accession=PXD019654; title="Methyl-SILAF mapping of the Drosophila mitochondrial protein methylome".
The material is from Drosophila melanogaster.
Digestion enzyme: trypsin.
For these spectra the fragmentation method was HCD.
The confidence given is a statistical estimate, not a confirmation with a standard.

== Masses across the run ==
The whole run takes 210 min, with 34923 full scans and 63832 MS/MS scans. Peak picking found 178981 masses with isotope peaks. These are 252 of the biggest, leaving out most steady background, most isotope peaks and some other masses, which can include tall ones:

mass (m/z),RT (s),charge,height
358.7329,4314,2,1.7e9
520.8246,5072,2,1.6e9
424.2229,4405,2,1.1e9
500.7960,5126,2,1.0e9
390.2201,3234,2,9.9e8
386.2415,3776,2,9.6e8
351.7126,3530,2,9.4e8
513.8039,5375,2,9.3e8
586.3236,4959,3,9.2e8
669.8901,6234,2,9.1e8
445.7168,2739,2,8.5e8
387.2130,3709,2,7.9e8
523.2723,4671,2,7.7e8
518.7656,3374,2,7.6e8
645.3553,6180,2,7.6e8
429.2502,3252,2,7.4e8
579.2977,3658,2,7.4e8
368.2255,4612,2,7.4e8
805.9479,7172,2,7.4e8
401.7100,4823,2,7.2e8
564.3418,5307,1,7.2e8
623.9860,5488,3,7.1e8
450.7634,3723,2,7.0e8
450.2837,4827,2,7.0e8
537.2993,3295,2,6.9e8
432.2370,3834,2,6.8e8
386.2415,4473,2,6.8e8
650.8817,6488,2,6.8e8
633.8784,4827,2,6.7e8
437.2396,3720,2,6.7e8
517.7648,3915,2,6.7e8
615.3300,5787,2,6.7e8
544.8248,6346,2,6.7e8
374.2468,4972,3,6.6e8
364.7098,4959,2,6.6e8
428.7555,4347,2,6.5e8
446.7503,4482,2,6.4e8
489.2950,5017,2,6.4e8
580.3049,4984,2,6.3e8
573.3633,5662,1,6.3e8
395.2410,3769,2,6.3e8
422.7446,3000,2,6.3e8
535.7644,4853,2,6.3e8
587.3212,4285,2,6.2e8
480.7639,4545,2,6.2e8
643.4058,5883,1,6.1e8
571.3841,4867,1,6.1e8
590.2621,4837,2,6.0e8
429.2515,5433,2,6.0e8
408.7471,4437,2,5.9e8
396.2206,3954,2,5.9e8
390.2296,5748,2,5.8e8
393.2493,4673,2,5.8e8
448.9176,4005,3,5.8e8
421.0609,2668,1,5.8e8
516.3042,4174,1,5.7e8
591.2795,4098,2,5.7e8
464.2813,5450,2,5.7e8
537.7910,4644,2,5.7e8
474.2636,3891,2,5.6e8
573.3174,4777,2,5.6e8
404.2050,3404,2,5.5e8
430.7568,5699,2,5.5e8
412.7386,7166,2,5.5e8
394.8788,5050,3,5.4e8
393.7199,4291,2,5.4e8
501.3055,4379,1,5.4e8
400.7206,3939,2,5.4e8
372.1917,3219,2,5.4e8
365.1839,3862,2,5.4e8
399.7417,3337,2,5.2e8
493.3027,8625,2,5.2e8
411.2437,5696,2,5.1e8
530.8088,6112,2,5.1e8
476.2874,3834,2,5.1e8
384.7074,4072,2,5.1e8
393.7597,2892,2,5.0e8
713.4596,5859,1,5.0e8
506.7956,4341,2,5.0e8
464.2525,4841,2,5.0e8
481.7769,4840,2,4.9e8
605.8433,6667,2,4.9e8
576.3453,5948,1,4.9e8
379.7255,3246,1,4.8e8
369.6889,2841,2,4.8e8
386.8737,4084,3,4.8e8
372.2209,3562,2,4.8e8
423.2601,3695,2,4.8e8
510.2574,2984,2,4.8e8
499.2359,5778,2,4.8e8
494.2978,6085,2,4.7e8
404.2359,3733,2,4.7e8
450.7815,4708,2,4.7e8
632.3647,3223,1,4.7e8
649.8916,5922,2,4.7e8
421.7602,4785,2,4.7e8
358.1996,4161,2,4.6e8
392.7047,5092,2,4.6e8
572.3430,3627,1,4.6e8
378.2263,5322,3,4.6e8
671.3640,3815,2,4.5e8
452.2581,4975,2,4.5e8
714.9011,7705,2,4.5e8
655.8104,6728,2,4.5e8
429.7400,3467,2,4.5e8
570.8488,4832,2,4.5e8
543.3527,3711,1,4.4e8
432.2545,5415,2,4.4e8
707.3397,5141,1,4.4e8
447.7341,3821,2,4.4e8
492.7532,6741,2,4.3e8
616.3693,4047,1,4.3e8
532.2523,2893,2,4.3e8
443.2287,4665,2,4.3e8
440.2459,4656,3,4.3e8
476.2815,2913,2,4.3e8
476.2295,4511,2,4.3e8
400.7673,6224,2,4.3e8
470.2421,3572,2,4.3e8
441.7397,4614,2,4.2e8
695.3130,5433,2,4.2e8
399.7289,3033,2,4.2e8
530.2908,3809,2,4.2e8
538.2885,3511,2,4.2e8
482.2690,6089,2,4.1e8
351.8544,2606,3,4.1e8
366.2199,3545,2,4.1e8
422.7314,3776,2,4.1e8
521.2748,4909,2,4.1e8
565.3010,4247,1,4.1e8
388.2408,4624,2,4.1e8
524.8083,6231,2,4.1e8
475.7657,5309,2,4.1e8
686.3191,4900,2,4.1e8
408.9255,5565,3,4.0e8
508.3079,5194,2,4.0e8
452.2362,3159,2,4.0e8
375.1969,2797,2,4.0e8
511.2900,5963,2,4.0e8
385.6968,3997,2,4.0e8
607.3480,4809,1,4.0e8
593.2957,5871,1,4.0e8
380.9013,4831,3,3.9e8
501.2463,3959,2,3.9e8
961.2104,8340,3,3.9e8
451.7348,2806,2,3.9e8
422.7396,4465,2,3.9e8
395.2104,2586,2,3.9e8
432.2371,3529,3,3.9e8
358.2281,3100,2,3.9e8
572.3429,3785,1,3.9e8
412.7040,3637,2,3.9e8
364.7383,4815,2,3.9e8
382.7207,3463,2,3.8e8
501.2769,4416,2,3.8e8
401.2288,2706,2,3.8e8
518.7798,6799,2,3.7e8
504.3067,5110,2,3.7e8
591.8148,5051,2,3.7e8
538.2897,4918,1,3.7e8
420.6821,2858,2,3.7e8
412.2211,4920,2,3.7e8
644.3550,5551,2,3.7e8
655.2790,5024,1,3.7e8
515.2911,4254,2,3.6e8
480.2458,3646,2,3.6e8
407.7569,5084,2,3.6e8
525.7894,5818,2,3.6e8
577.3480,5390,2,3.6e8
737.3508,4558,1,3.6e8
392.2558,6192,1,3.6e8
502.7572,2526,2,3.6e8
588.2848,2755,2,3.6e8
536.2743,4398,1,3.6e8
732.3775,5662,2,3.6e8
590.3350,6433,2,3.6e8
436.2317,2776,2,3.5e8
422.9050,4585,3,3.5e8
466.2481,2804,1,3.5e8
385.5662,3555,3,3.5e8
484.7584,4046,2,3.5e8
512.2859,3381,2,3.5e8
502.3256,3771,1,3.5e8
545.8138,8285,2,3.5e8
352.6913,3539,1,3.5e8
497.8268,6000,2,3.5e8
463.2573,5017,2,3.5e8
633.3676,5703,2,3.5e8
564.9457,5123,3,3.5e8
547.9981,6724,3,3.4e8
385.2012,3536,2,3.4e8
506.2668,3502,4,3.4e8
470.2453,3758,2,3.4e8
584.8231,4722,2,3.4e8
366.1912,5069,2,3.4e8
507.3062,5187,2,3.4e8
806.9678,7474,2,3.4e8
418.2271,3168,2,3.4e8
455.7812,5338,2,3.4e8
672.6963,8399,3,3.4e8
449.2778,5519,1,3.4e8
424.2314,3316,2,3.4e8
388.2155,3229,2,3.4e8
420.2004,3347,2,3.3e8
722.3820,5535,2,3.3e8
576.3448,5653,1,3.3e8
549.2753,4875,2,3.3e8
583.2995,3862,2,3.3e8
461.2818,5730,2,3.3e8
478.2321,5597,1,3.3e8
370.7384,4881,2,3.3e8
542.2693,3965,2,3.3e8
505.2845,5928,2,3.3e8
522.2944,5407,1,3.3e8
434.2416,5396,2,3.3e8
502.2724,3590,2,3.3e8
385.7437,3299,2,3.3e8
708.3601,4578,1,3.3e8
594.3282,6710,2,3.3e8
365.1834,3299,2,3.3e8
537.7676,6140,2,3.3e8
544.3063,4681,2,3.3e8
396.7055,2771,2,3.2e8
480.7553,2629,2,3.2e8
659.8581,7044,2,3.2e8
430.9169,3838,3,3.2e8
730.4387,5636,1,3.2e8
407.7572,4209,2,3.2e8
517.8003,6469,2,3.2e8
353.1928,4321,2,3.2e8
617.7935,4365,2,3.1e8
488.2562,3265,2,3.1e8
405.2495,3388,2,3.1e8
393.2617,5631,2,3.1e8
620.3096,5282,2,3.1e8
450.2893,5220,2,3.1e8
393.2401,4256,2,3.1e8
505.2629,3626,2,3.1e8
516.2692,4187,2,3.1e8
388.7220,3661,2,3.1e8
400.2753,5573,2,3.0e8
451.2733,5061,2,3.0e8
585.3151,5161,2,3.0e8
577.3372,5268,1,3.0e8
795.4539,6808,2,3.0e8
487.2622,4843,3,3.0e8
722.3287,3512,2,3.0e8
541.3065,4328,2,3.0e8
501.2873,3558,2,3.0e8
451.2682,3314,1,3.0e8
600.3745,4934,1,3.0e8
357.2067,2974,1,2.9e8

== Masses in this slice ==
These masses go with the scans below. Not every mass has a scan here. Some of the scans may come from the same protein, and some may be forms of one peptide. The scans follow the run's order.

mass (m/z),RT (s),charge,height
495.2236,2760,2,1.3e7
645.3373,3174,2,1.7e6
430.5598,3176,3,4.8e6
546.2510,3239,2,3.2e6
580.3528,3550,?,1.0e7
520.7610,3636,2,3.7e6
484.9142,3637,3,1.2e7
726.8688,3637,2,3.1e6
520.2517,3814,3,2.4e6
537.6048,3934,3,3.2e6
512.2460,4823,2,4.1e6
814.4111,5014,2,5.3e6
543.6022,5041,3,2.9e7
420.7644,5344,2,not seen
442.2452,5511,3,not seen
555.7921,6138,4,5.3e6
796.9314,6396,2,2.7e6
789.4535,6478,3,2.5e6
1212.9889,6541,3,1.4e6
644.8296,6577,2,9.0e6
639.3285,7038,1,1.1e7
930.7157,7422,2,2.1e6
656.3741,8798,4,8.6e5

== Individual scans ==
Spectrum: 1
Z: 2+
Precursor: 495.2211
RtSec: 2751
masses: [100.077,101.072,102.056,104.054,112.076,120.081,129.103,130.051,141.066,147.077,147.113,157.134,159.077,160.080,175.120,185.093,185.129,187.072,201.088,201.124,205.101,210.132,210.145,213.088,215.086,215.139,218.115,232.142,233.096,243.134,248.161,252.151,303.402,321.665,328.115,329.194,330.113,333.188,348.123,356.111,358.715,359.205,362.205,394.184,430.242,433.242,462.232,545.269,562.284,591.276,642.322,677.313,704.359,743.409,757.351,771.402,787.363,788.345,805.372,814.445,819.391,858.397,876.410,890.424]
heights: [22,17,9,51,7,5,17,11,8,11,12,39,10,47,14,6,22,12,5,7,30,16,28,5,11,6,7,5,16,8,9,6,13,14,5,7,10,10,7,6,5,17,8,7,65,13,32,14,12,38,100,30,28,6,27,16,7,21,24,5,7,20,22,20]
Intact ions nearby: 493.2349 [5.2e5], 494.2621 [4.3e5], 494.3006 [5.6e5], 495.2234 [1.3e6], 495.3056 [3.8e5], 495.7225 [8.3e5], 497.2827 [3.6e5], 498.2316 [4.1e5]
Top candidate: MTDPDAPSR
How sure: 0.99
Competing matches: -
Protein: GH25425p (Dmel\CG6180, Q9VK60)
Peak labels:
m/z 175.12: y1 +R
m/z 359.21: y3 +PS
m/z 430.24: y4 +A
m/z 545.27: y5 +D
m/z 642.32: y6 +P
m/z 321.67: y6++
m/z 757.35: y7 +D
m/z 858.40: y8 +T
m/z 233.10: b2 +MT
m/z 348.12: b3 +D
m/z 215.09: b2-H2O
m/z 330.11: b3-H2O
m/z 205.10: a2
m/z 328.12: int. DPD
m/z 104.05: imm(M)

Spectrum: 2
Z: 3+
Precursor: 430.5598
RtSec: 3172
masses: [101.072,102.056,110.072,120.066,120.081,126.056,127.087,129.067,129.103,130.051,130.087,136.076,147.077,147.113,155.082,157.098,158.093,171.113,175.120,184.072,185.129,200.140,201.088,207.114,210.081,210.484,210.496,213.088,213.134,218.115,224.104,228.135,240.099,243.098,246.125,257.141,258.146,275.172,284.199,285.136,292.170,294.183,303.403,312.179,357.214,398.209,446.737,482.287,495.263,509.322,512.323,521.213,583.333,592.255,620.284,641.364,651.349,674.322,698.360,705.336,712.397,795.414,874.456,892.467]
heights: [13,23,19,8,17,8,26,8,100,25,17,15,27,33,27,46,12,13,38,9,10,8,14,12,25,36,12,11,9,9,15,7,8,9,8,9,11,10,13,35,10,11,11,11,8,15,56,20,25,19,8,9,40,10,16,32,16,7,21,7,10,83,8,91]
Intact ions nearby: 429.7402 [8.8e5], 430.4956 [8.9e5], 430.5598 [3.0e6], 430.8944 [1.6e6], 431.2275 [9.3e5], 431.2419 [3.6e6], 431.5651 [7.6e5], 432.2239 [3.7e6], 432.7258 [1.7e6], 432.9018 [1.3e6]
Top candidate: VGSGPPPDTGLHR
How sure: 0.99
Competing matches: -
Protein: GH25425p (Dmel\CG6180, Q9VK60)
Peak labels:
m/z 175.12: y1 +R
m/z 312.18: y2 +H
m/z 213.13: y3++ +L
m/z 482.29: y4 +G
m/z 583.33: y5 +T
m/z 292.17: y5++
m/z 698.36: y6 +D
m/z 795.41: y7 +P
m/z 892.47: y8 +P
m/z 446.74: y8++
m/z 157.10: b2 +VG
m/z 398.21: b5 +SGP
m/z 495.26: b6 +P
m/z 158.09: y1-NH3
m/z 874.46: y8-H2O
m/z 129.10: a2
m/z 127.09: int. GP-CO
m/z 155.08: int. GP
m/z 171.11: int. GL
m/z 213.09: int. PD
m/z 110.07: imm(H)

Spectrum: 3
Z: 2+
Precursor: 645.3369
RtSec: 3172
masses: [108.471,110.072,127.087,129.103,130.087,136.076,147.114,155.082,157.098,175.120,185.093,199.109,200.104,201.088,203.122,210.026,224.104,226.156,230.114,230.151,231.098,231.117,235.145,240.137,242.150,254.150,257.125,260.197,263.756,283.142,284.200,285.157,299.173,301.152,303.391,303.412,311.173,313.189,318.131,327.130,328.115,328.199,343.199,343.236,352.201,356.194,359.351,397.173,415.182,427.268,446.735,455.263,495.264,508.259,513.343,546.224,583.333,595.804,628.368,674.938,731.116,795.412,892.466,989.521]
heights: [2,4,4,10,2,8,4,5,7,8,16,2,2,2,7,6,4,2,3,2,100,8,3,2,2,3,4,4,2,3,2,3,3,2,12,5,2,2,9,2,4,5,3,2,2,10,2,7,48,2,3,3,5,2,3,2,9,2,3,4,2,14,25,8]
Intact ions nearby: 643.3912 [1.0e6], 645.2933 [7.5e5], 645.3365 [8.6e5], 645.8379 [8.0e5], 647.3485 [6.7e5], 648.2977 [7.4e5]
The same neutral mass as scan 2, at another charge and at about the same time. Recurring here: scan 2's b2, y1, y5, y7, y8 and y8++.
Top candidate: VGSGPPPDTGLHR
How sure: 0.99
Competing matches: -
Protein: GH25425p (Dmel\CG6180, Q9VK60)
Peak labels:
m/z 175.12: y1 +R
m/z 583.33: y5
m/z 795.41: y7 +PD
m/z 892.47: y8 +P
m/z 446.74: y8++
m/z 989.52: y9 +P
m/z 595.80: y12++ +GSG
m/z 157.10: b2 +VG
m/z 301.15: b4 +SG
m/z 283.14: b4-H2O
m/z 129.10: a2
m/z 110.07: imm(H)

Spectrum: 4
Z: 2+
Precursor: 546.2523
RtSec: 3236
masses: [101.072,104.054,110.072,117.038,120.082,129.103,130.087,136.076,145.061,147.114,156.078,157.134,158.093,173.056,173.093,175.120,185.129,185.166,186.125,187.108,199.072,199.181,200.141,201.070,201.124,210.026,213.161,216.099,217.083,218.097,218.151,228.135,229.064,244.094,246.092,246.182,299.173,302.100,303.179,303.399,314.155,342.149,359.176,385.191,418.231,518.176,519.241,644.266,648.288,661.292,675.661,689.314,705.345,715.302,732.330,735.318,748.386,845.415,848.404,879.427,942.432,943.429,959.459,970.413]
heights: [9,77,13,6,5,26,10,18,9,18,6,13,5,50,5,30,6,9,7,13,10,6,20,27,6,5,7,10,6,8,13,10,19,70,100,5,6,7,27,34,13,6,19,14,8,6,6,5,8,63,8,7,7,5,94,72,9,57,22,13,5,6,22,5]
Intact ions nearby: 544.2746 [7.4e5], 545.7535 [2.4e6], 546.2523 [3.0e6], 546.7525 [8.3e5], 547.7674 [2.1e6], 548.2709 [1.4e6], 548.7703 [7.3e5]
Top candidate: MNLADNEQR at M+1
How sure: 0.99
Competing matches: -
Protein: ATP-binding cassette sub-family B member 6 (Hmt-1, Q9VF20)
Peak labels:
m/z 175.12: y1 +R
m/z 303.18: y2 +Q
m/z 661.29: y5 +DNE
m/z 732.33: y6 +A
m/z 845.42: y7 +L
m/z 959.46: y8 +N
m/z 246.09: b2 +MN
m/z 359.18: b3 +L
m/z 158.09: y1-NH3
m/z 644.27: y5-NH3
m/z 715.30: y6-NH3
m/z 942.43: y8-NH3
m/z 229.06: b2-NH3
m/z 342.15: b3-NH3
m/z 218.10: a2
m/z 157.13: int. LA-CO
m/z 185.13: int. LA
m/z 200.14: int. NL-CO
m/z 216.10: int. NE-CO
m/z 228.14: int. NL
m/z 244.09: int. NE
m/z 299.17: int. NLA
m/z 101.07: imm(Q)
m/z 104.05: imm(M)
m/z 943.43: y8-NH3 isotope

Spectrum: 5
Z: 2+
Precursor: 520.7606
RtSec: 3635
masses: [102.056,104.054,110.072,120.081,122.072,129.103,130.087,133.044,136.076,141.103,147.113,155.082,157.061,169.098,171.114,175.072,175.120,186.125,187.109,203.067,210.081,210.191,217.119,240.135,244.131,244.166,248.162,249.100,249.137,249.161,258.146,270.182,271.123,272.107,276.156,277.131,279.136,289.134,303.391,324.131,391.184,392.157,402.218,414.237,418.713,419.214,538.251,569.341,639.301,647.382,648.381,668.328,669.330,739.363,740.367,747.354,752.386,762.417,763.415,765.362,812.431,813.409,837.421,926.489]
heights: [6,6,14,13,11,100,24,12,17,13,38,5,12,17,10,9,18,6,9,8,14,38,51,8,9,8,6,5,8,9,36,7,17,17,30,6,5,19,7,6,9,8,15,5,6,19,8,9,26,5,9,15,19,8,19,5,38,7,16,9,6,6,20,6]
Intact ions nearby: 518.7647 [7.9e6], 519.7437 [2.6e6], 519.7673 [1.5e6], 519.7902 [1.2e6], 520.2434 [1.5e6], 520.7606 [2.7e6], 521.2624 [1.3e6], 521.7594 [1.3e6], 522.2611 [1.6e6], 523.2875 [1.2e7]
Top candidate: C[Carbamidomethyl]KLTFDEK
How sure: 0.99
Competing matches: -
Protein: GH25425p (Dmel\CG6180, Q9VK60)
Peak labels:
m/z 147.11: y1 +K
m/z 276.16: y2 +E
m/z 391.18: y3 +D
m/z 538.25: y4 +F
m/z 639.30: y5 +T
m/z 752.39: y6 +L
m/z 289.13: b2 +C[Carbamidomethyl]K
m/z 402.22: b3 +L
m/z 765.36: b6 +TFD
m/z 129.10: y1-H2O
m/z 130.09: y1-NH3
m/z 258.15: y2-H2O
m/z 271.12: b2-H2O
m/z 272.11: b2-NH3
m/z 747.35: b6-H2O
m/z 133.04: a1
m/z 102.06: imm(E)
m/z 120.08: imm(F)

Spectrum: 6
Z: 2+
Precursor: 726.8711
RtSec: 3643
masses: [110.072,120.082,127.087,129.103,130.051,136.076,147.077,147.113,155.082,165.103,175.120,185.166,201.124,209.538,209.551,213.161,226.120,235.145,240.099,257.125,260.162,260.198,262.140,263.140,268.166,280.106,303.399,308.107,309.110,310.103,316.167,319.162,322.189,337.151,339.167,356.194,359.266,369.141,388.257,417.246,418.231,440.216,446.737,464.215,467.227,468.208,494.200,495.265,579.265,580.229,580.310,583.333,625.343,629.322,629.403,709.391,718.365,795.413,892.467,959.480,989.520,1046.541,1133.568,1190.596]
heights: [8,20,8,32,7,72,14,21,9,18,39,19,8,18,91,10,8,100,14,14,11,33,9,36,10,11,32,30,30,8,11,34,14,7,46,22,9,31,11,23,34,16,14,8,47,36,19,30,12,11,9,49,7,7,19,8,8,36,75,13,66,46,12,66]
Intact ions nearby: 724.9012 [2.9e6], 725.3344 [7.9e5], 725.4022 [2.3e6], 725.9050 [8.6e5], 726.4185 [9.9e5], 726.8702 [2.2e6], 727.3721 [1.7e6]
Against scan 3, this peptide measures about 163.07 Da heavier. Recurring here: scan 3's y1, y5, y7, y8, y8++ and y9. Moved by the same mass: scan 3's b4 to 464.22 (b5 here).
Top candidate: YVGSGPPPDTGLHR
How sure: 0.99
Competing matches: -
Protein: GH25425p (Dmel\CG6180, Q9VK60)
Peak labels:
m/z 175.12: y1 +R
m/z 583.33: y5
m/z 795.41: y7 +PD
m/z 892.47: y8 +P
m/z 446.74: y8++
m/z 989.52: y9 +P
m/z 495.27: y9++
m/z 1046.54: y10 +G
m/z 1133.57: y11 +S
m/z 1190.60: y12 +G
m/z 263.14: b2 +YV
m/z 464.22: b5 +GSG
m/z 235.15: a2
m/z 127.09: int. GP-CO
m/z 155.08: int. GP
m/z 339.17: int. SGPP
m/z 468.21: int. PPDTG
m/z 110.07: imm(H)
m/z 136.08: imm(Y)

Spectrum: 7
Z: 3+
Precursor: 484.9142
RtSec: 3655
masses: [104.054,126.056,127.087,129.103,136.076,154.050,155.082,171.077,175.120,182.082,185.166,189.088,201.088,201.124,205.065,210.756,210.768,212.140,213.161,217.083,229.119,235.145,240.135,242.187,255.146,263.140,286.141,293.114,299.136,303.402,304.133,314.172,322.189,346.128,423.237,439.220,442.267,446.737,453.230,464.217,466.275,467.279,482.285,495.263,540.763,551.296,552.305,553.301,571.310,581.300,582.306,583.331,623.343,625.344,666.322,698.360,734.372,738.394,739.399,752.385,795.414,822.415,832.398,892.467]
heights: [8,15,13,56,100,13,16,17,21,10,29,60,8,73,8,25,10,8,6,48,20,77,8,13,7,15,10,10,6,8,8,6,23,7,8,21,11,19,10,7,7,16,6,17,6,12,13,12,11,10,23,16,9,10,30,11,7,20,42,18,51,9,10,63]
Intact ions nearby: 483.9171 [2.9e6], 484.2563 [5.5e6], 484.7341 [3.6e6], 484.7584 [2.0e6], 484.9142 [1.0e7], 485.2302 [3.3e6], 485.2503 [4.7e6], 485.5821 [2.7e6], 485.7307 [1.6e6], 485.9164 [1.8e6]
The same neutral mass as scan 6, in a different charge state and at about the same time. Shared peaks include scan 6's b2, b5, y1, y5, y7, y8, y8++ and y9++.
Top candidate: YVGSGPPPDTGLHR
How sure: 0.99
Competing matches: -
Protein: GH25425p (Dmel\CG6180, Q9VK60)
Peak labels:
m/z 175.12: y1 +R
m/z 482.29: y4 +GLH
m/z 583.33: y5 +T
m/z 698.36: y6 +D
m/z 795.41: y7 +P
m/z 892.47: y8 +P
m/z 446.74: y8++
m/z 495.26: y9++ +P
m/z 263.14: b2 +YV
m/z 464.22: b5 +GSG
m/z 235.15: a2
m/z 299.14: int. GSGP
m/z 136.08: imm(Y)

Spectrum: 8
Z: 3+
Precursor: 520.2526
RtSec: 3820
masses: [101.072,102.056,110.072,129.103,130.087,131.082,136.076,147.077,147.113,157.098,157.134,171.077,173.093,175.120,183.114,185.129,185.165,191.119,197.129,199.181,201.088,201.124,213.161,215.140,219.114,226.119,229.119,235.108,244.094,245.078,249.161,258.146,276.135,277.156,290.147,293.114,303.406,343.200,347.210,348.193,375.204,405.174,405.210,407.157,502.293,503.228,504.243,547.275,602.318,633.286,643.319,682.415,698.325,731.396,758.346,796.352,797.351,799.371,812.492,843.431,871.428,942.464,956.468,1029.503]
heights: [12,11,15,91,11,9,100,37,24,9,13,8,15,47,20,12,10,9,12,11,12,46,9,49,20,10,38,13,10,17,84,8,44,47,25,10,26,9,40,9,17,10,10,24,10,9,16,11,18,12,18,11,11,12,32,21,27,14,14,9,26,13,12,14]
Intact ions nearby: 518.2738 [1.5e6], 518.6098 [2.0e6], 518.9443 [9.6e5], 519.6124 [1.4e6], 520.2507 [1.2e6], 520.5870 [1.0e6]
Top candidate: LDEATSALDTHTER
How sure: 0.99
Competing matches: -
Protein: ATP-binding cassette sub-family B member 6 (Hmt-1, Q9VF20)
Peak labels:
m/z 175.12: y1 +R
m/z 405.21: y3 +TE
m/z 643.32: y5 +TH
m/z 758.35: y6 +D
m/z 871.43: y7 +L
m/z 942.46: y8 +A
m/z 1029.50: y9 +S
m/z 229.12: b2 +LD
m/z 201.12: a2
m/z 102.06: imm(E)
m/z 110.07: imm(H)

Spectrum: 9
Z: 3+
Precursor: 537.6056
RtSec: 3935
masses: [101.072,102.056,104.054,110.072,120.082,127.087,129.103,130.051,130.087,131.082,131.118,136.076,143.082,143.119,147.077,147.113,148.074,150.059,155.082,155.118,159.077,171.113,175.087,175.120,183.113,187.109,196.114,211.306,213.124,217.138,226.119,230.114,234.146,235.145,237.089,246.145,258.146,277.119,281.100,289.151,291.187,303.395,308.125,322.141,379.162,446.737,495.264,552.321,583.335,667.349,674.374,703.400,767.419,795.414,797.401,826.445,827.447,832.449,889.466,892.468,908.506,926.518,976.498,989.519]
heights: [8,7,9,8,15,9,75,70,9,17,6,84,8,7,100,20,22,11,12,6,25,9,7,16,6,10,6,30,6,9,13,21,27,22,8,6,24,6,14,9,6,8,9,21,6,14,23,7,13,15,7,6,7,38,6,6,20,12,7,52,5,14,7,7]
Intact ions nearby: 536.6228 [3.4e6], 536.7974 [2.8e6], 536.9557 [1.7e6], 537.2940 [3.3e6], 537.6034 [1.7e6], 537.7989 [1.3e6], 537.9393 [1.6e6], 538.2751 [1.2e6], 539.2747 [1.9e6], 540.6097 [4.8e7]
Against scan 6, the neutral mass is about 158.07 Da heavier. Recurring here: that scan's y1, y5, y7, y8, y8++, y9 and y9++.
Top candidate: SAYVGSGPPPDTGLHR
How sure: 0.90
Competing matches: -
Protein: GH25425p (Dmel\CG6180, Q9VK60)
Peak labels:
m/z 175.12: y1 +R
m/z 583.34: y5
m/z 795.41: y7 +PD
m/z 892.47: y8 +P
m/z 446.74: y8++
m/z 989.52: y9 +P
m/z 495.26: y9++
m/z 159.08: b2 +SA
m/z 322.14: b3 +Y
m/z 131.08: a2
m/z 110.07: imm(H)
m/z 136.08: imm(Y)

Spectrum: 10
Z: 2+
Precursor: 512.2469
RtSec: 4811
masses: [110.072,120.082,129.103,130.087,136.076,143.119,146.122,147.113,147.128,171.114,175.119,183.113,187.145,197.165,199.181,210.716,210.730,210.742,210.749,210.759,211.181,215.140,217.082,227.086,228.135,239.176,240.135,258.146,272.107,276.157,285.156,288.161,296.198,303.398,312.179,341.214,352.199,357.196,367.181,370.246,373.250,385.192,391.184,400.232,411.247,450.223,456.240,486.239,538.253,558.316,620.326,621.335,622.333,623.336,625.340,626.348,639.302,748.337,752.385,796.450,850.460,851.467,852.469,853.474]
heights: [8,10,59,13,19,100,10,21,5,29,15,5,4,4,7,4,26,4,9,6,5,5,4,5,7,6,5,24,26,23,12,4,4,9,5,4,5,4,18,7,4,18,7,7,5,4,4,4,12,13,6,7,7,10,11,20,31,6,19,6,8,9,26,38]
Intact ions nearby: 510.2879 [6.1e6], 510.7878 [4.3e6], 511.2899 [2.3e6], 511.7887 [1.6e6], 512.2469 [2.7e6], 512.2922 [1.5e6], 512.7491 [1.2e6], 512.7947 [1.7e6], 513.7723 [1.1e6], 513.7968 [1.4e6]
Relative to scan 5, this peptide measures about 17.03 Da lighter. Shared peaks include that scan's y1, y2, y3, y4, y5 and y6. Shifted by that mass: scan 5's b2 to 272.11, b3 to 385.19, b6 to 748.34.
Top candidate: C[Pyro-carbamidomethyl]KLTFDEK
How sure: 0.75
Competing matches: none of these (0.25)
Protein: GH25425p (Dmel\CG6180, Q9VK60), if the peptide is right
Peak labels:
m/z 147.11: y1 +K
m/z 276.16: y2 +E
m/z 391.18: y3 +D
m/z 538.25: y4 +F
m/z 639.30: y5 +T
m/z 752.39: y6 +L
m/z 272.11: b2 +C[Pyro-carbamidomethyl]K
m/z 385.19: b3 +L
m/z 486.24: b4 +T
m/z 748.34: b6 +FD
m/z 129.10: y1-H2O
m/z 130.09: y1-NH3
m/z 258.15: y2-H2O
m/z 367.18: b3-H2O
m/z 357.20: a3
m/z 120.08: imm(F)

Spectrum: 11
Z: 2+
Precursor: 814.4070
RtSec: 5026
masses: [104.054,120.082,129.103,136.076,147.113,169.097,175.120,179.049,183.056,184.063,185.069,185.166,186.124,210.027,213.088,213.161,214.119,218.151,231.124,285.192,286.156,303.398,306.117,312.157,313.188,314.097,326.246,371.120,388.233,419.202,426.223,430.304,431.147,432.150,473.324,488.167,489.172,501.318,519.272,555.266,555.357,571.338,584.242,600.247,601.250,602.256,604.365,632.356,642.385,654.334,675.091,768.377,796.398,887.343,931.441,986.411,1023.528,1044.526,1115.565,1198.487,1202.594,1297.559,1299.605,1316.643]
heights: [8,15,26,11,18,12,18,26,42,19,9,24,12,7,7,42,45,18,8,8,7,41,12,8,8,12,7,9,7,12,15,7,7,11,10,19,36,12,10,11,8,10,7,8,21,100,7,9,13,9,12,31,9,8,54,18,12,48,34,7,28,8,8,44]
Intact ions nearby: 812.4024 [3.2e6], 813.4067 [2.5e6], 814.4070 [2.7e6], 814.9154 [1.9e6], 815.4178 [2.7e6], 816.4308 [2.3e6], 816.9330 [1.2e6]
Top candidate: TMEEHC[Carbamidomethyl]VVPDVIAK
How sure: 0.60
Competing matches: none of these (0.40)
Protein: GH25425p (Dmel\CG6180, Q9VK60), if the peptide is right
Peak labels:
m/z 147.11: y1 +K
m/z 218.15: y2 +A
m/z 430.30: y4 +VI
m/z 642.39: y6 +PD
m/z 887.34: b7
m/z 986.41: b8 +V
m/z 1198.49: b10 +PD
m/z 1297.56: b11 +V
m/z 129.10: y1-H2O
m/z 104.05: imm(M)

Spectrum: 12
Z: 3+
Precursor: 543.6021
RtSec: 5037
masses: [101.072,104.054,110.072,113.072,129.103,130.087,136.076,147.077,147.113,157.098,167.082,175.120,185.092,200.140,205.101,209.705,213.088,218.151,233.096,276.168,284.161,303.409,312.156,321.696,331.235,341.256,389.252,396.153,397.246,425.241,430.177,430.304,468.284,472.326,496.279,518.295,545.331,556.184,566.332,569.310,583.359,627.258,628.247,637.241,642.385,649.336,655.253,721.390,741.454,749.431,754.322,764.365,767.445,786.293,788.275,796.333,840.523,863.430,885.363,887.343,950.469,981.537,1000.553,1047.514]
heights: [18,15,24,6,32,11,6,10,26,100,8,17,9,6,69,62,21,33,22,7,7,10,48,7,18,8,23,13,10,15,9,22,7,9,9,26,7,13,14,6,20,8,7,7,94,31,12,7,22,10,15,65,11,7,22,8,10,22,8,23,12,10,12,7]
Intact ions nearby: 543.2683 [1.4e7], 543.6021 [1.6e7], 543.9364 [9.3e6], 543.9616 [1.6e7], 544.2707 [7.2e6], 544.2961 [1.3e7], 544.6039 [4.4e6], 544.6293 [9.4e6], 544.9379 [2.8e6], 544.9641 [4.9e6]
Top candidate: TMEEHC[Carbamidomethyl]VVPDVIAK at M+1
How sure: 0.99
Competing matches: -
Protein: GH25425p (Dmel\CG6180, Q9VK60)
Peak labels:
m/z 147.11: y1 +K
m/z 218.15: y2 +A
m/z 331.24: y3 +I
m/z 430.30: y4 +V
m/z 545.33: y5 +D
m/z 642.39: y6 +P
m/z 321.70: y6++
m/z 741.45: y7 +V
m/z 840.52: y8 +V
m/z 1000.55: y9 +C[Carbamidomethyl]
m/z 569.31: y10++ +H
m/z 233.10: b2 +TM
m/z 628.25: b5 +EEH
m/z 788.28: b6 +C[Carbamidomethyl]
m/z 887.34: b7 +V
m/z 129.10: y1-H2O
m/z 130.09: y1-NH3
m/z 200.14: y2-H2O
m/z 205.10: a2
m/z 312.16: int. VPD
m/z 396.15: int. EEH
m/z 425.24: int. PDVI
m/z 496.28: int. PDVIA
m/z 556.18: int. EEHC[Carbamidomethyl]
m/z 104.05: imm(M)
m/z 110.07: imm(H)

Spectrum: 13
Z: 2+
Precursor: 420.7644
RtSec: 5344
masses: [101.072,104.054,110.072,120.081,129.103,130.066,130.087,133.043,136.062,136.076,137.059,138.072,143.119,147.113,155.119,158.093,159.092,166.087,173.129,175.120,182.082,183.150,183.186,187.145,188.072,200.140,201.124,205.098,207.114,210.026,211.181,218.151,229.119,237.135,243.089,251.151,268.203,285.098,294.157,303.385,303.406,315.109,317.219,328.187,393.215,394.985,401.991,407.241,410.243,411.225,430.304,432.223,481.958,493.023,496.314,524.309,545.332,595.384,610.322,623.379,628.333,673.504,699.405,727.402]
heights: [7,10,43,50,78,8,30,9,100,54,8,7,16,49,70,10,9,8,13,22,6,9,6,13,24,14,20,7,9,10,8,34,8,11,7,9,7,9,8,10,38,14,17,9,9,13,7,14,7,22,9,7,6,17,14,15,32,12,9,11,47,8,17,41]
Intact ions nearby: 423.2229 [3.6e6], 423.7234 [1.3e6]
Top candidate: VVPDVIAK
How sure: 0.95
Competing matches: -
Protein: GH25425p (Dmel\CG6180, Q9VK60)
Peak labels:
m/z 147.11: y1 +K
m/z 218.15: y2 +A
m/z 430.30: y4 +VI
m/z 545.33: y5 +D
m/z 411.23: b4
m/z 623.38: b6 +VI
m/z 129.10: y1-H2O
m/z 130.09: y1-NH3
m/z 200.14: y2-H2O
m/z 201.12: y2-NH3
m/z 393.22: b4-H2O
m/z 268.20: a3
m/z 595.38: a6

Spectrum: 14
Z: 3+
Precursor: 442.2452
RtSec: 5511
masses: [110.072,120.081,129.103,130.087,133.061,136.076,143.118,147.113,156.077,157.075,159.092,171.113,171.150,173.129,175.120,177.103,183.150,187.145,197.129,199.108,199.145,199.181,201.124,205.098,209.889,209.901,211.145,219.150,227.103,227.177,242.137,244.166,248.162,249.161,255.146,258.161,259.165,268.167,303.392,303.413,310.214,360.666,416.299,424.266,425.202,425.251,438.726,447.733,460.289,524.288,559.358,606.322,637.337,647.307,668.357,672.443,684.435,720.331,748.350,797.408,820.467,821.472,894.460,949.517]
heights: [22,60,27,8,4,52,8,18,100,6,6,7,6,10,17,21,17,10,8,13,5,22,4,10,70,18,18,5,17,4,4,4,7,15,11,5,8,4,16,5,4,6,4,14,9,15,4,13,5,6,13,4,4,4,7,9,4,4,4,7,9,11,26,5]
Top candidate: ILGFPEKYETK
How sure: 0.99
Competing matches: -
Protein: ATP-binding cassette sub-family B member 6 (Hmt-1, Q9VF20)
Peak labels:
m/z 147.11: y1 +K
m/z 248.16: y2 +T
m/z 797.41: y6
m/z 894.46: y7 +P
m/z 447.73: y7++
m/z 606.32: y10++ +LGF
m/z 227.18: b2 +IL
m/z 129.10: y1-H2O
m/z 130.09: y1-NH3
m/z 438.73: y7-H2O++
m/z 199.18: a2
m/z 647.31: int. PEKYE
m/z 748.35: int. PEKYET
m/z 120.08: imm(F)
m/z 136.08: imm(Y)

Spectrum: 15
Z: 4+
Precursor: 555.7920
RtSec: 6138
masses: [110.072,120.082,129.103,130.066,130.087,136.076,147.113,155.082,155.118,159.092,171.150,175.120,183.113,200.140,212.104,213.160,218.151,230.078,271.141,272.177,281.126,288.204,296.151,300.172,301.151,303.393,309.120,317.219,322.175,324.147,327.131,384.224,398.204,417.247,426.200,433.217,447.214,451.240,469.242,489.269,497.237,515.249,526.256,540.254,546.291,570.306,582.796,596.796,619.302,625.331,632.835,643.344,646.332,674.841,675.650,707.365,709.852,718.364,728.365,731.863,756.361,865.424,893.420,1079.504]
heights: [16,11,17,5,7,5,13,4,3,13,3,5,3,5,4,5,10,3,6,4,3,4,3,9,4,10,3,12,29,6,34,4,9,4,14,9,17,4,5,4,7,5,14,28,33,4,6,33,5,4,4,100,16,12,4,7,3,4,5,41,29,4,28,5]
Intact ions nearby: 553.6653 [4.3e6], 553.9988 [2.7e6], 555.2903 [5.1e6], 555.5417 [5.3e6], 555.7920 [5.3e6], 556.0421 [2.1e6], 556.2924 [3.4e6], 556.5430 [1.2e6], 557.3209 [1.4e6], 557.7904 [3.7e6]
Top candidate: FREWHHWLVGNIPGGDVAK at M+2
How sure: 0.99
Competing matches: -
Protein: GH25425p (Dmel\CG6180, Q9VK60)
Peak labels:
m/z 147.11: y1 +K
m/z 218.15: y2 +A
m/z 317.22: y3 +V
m/z 489.27: y5 +GD
m/z 546.29: y6 +G
m/z 643.34: y7 +P
m/z 322.18: y7++
m/z 433.22: b3 +FRE
m/z 619.30: b4 +W
m/z 756.36: b5 +H
m/z 893.42: b6 +H
m/z 447.21: b6++
m/z 1079.50: b7 +W
m/z 540.25: b7++
m/z 596.80: b8++ +L
m/z 646.33: b9++ +V
m/z 674.84: b10++ +G
m/z 731.86: b11++ +N
m/z 129.10: y1-H2O
m/z 130.09: y1-NH3
m/z 200.14: y2-H2O
m/z 625.33: y7-H2O
m/z 301.15: b4-H2O++
m/z 728.37: a5
m/z 865.42: a6
m/z 155.08: int. PG
m/z 212.10: int. PGG
m/z 213.16: int. LV
m/z 230.08: int. GGD
m/z 271.14: int. VGN
m/z 272.18: int. WL-CO
m/z 296.15: int. WH-CO
m/z 300.17: int. WL
m/z 324.15: int. WH
m/z 327.13: int. PGGD
m/z 384.22: int. LVGN
m/z 426.20: int. PGGDV
m/z 497.24: int. PGGDVA
m/z 110.07: imm(H)
m/z 120.08: imm(F)
m/z 159.09: imm(W)

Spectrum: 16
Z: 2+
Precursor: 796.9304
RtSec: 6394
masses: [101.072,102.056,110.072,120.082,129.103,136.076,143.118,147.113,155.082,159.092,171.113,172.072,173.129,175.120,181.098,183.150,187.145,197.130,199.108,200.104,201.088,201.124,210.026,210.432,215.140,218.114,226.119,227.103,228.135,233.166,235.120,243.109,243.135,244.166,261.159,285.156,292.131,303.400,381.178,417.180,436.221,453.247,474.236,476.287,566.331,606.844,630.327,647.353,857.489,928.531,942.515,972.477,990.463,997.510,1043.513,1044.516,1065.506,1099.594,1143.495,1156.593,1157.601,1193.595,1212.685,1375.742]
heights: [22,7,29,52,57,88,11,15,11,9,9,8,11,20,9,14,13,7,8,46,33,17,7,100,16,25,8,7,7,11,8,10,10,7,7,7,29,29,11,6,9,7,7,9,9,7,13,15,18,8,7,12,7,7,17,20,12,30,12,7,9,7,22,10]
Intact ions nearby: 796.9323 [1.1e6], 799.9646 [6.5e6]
Top candidate: KYALGNPIAGNLYQA
How sure: 0.99
Competing matches: -
Protein: GH25425p (Dmel\CG6180, Q9VK60)
Peak labels:
m/z 218.11: y2 +QA
m/z 381.18: y3 +Y
m/z 476.29: b4
m/z 647.35: b6 +GN
m/z 857.49: b8 +PI
m/z 928.53: b9 +A
m/z 1099.59: b11 +GN
m/z 1212.69: b12 +L
m/z 606.84: b12++
m/z 1375.74: b13 +Y
m/z 200.10: y2-H2O
m/z 201.09: y2-NH3
m/z 1043.51: y10-NH3
m/z 630.33: b6-NH3
m/z 243.11: int. AGN
m/z 285.16: int. LGN
m/z 453.25: int. PIAGN
m/z 566.33: int. PIAGNL
m/z 101.07: imm(Q)
m/z 136.08: imm(Y)
m/z 1044.52: y10-NH3 isotope

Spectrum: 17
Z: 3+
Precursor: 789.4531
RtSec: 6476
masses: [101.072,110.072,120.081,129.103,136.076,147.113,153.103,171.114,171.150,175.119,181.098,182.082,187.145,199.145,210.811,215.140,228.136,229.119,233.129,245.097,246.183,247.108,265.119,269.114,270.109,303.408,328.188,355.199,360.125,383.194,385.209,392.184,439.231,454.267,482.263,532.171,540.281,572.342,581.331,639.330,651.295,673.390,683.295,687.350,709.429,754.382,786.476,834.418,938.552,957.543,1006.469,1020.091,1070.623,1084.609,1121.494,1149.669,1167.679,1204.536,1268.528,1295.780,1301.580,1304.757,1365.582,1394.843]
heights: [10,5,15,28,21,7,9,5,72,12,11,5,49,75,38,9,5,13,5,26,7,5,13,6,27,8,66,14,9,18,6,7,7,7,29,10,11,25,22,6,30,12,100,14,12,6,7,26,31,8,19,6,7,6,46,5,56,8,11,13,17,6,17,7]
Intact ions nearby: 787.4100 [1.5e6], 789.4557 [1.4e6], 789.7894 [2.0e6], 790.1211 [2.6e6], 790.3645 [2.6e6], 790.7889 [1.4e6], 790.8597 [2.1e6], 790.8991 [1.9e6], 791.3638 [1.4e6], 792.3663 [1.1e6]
Top candidate: VVEYPGDIVVKPGQVLTPTQVK
How sure: 0.99
Competing matches: -
Protein: GH25425p (Dmel\CG6180, Q9VK60)
Peak labels:
m/z 147.11: y1 +K
m/z 246.18: y2 +V
m/z 572.34: y5 +PTQ
m/z 673.39: y6 +T
m/z 786.48: y7 +L
m/z 1070.62: y10 +GQV
m/z 1167.68: y11 +P
m/z 1295.78: y12 +K
m/z 1394.84: y13 +V
m/z 938.55: y18++
m/z 1020.09: y19++ +Y
m/z 1084.61: y20++ +E
m/z 199.15: b2 +VV
m/z 328.19: b3 +E
m/z 129.10: y1-H2O
m/z 1149.67: y11-H2O
m/z 171.15: a2
m/z 270.11: int. PGD
m/z 383.19: int. PGDI
m/z 385.21: int. GDIV
m/z 392.18: int. VEY
m/z 482.26: int. PGDIV
m/z 581.33: int. PGDIVV
m/z 101.07: imm(Q)
m/z 136.08: imm(Y)

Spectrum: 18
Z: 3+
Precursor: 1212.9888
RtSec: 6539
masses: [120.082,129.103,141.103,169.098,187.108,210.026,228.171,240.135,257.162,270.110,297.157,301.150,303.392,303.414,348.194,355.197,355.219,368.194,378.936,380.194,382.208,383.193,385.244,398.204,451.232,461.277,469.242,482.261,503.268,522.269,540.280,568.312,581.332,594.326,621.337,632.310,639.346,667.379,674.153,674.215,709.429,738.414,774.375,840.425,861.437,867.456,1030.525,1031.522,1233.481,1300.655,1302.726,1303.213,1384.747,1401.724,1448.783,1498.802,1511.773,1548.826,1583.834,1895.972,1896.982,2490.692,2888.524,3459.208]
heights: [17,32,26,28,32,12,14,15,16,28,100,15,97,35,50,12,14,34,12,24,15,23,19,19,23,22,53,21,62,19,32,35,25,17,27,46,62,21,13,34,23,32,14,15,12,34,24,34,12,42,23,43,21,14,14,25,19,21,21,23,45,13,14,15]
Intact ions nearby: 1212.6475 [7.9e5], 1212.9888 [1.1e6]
Top candidate: APAQTAVVEYPGDIVVKPGQ[Deamidated]VLTPTQVKDEPC[Carbamidomethyl]VK at M+2
How sure: 0.85
Competing matches: none of these (0.15)
Protein: GH25425p (Dmel\CG6180, Q9VK60)
Peak labels:
m/z 503.27: y4
m/z 632.31: y5 +E
m/z 1300.66: y11
m/z 1401.72: y12 +T
m/z 1896.98: y17
m/z 1303.21: y24++
m/z 1384.75: y25++ +Y
m/z 1498.80: y27++ +VE
m/z 1583.83: y29++ +AV
m/z 169.10: b2 +AP
m/z 240.14: b3 +A
m/z 368.19: b4 +Q
m/z 469.24: b5 +T
m/z 540.28: b6 +A
m/z 639.35: b7 +V
m/z 738.41: b8 +V
m/z 867.46: b9 +E
m/z 1030.53: b10 +Y
m/z 1511.77: b15
m/z 2888.52: b28
m/z 129.10: y1-H2O
m/z 228.17: y2-H2O
m/z 451.23: b5-H2O
m/z 522.27: b6-H2O
m/z 621.34: b7-H2O
m/z 141.10: a2
m/z 270.11: int. PGD
m/z 297.16: int. PAQ
m/z 301.15: int. AQT
m/z 383.19: int. PGDI
m/z 398.20: int. PAQT
m/z 482.26: int. PGDIV
m/z 568.31: int. PAQTAV
m/z 581.33: int. PGDIVV
m/z 1031.52: b10 isotope

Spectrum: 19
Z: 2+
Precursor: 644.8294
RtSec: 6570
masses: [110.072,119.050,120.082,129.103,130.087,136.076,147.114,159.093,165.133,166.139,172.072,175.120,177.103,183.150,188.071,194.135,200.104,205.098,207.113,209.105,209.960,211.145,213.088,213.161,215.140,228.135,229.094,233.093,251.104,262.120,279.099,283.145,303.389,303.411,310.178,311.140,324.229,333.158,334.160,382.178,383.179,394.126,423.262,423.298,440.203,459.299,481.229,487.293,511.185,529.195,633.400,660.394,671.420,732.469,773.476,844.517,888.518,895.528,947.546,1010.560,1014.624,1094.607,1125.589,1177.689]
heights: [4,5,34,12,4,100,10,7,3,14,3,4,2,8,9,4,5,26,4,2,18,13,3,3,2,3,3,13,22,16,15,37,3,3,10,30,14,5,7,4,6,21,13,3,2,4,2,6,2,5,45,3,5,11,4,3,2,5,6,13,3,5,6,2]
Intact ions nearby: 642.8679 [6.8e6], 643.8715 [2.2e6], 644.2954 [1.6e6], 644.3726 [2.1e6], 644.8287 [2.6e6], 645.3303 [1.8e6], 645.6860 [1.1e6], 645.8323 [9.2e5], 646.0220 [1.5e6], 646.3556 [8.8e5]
Top candidate: YDDYVPILYK
How sure: 0.99
Competing matches: -
Protein: GH25425p (Dmel\CG6180, Q9VK60)
Peak labels:
m/z 147.11: y1 +K
m/z 310.18: y2 +Y
m/z 423.26: y3 +L
m/z 633.40: y5 +PI
m/z 732.47: y6 +V
m/z 895.53: y7 +Y
m/z 1010.56: y8 +D
m/z 1125.59: y9 +D
m/z 279.10: b2 +YD
m/z 394.13: b3 +D
m/z 129.10: y1-H2O
m/z 130.09: y1-NH3
m/z 251.10: a2
m/z 183.15: int. PI-CO
m/z 211.15: int. PI
m/z 324.23: int. PIL
m/z 423.30: int. VPIL
m/z 487.29: int. PILY
m/z 136.08: imm(Y)

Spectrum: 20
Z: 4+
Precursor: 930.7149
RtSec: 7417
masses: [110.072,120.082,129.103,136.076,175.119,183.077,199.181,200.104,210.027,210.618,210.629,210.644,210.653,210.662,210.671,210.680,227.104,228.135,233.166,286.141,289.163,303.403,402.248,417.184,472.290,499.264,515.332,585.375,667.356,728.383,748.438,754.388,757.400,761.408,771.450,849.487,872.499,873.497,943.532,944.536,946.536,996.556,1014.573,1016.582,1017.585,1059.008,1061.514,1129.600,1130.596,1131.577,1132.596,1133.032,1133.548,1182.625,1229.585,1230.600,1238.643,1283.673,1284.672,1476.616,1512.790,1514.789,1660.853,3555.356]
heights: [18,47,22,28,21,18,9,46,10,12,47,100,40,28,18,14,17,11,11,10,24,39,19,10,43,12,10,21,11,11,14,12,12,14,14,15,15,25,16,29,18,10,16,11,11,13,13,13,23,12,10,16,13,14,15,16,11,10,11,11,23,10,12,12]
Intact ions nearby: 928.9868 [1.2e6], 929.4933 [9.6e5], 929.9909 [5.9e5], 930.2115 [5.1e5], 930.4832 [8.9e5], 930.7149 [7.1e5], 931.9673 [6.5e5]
Top candidate: no confident match

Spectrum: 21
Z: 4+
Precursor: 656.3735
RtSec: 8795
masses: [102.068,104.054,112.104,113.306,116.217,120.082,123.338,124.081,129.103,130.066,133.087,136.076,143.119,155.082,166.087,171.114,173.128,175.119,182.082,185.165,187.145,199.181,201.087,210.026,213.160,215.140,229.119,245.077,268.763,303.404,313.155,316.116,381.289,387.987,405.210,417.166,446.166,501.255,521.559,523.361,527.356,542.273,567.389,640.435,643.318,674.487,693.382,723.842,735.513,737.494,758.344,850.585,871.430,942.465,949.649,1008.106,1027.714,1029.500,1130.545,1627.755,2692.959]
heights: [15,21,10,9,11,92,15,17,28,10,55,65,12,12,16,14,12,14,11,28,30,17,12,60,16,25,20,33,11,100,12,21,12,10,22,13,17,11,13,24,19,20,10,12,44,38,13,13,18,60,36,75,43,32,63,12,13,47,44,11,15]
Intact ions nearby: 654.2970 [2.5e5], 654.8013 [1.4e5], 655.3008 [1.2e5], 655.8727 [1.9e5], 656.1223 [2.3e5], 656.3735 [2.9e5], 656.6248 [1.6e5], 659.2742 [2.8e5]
Top candidate: TLLKAPIIVLLDEATSALDTHTER at M+2
How sure: 0.99
Competing matches: -
Protein: ATP-binding cassette sub-family B member 6 (Hmt-1, Q9VF20)
Peak labels:
m/z 175.12: y1 +R
m/z 405.21: y3 +TE
m/z 542.27: y4 +H
m/z 643.32: y5 +T
m/z 758.34: y6 +D
m/z 871.43: y7 +L
m/z 942.47: y8 +A
m/z 1029.50: y9 +S
m/z 1130.55: y10 +T
m/z 215.14: b2 +TL
m/z 527.36: b5 +LKA
m/z 737.49: b7 +PI
m/z 850.59: b8 +I
m/z 949.65: b9 +V
m/z 313.16: y5-H2O++
m/z 523.36: b10-NH3++
m/z 187.15: a2
m/z 316.12: int. DEA
m/z 417.17: int. DEAT

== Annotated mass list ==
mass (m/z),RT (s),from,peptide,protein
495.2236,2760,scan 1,MTDPDAPSR,GH25425p (Q9VK60)
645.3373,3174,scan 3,VGSGPPPDTGLHR,GH25425p (Q9VK60)
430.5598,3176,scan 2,VGSGPPPDTGLHR,GH25425p (Q9VK60)
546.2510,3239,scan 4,MNLADNEQR at M+1,Hmt-1
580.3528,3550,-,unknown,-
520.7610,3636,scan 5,C[Carbamidomethyl]KLTFDEK,GH25425p (Q9VK60)
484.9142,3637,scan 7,YVGSGPPPDTGLHR,GH25425p (Q9VK60)
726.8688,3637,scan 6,YVGSGPPPDTGLHR,GH25425p (Q9VK60)
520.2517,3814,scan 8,LDEATSALDTHTER,Hmt-1
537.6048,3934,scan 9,SAYVGSGPPPDTGLHR,GH25425p (Q9VK60)
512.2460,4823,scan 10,C[Pyro-carbamidomethyl]KLTFDEK (uncertain),"GH25425p (Q9VK60), if the peptide is right"
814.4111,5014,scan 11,TMEEHC[Carbamidomethyl]VVPDVIAK (uncertain),"GH25425p (Q9VK60), if the peptide is right"
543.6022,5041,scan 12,TMEEHC[Carbamidomethyl]VVPDVIAK at M+1,GH25425p (Q9VK60)
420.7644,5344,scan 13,VVPDVIAK,GH25425p (Q9VK60)
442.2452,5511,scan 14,ILGFPEKYETK,Hmt-1
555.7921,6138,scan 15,FREWHHWLVGNIPGGDVAK at M+2,GH25425p (Q9VK60)
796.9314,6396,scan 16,KYALGNPIAGNLYQA,GH25425p (Q9VK60)
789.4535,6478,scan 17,VVEYPGDIVVKPGQVLTPTQVK,GH25425p (Q9VK60)
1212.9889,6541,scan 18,APAQTAVVEYPGDIVVKPGQ[Deamidated]VLTPTQVKDEPC[Carbamidomethyl]VK at M+2,GH25425p (Q9VK60)
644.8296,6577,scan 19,YDDYVPILYK,GH25425p (Q9VK60)
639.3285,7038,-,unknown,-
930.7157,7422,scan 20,unknown,-
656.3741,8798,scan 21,TLLKAPIIVLLDEATSALDTHTER at M+2,Hmt-1

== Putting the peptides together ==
- Scans 1, 2, 3, 5, 6, 7, 9, 12, 13, 15, 16, 17, 18 and 19: 12 peptides of GH25425p (Dmel\CG6180, Q9VK60). These scans cover residues 79-126, 139-147, 152-170, 175-190, 200-207, 228-242 and 244-253 of its 257 residues. Scans 10 and 11 may belong here too.
- Scans 4, 8, 14 and 21: 4 peptides of ATP-binding cassette sub-family B member 6 (Hmt-1, Q9VF20). These scans cover residues 427-435, 695-705 and 726-749 of its 866 residues.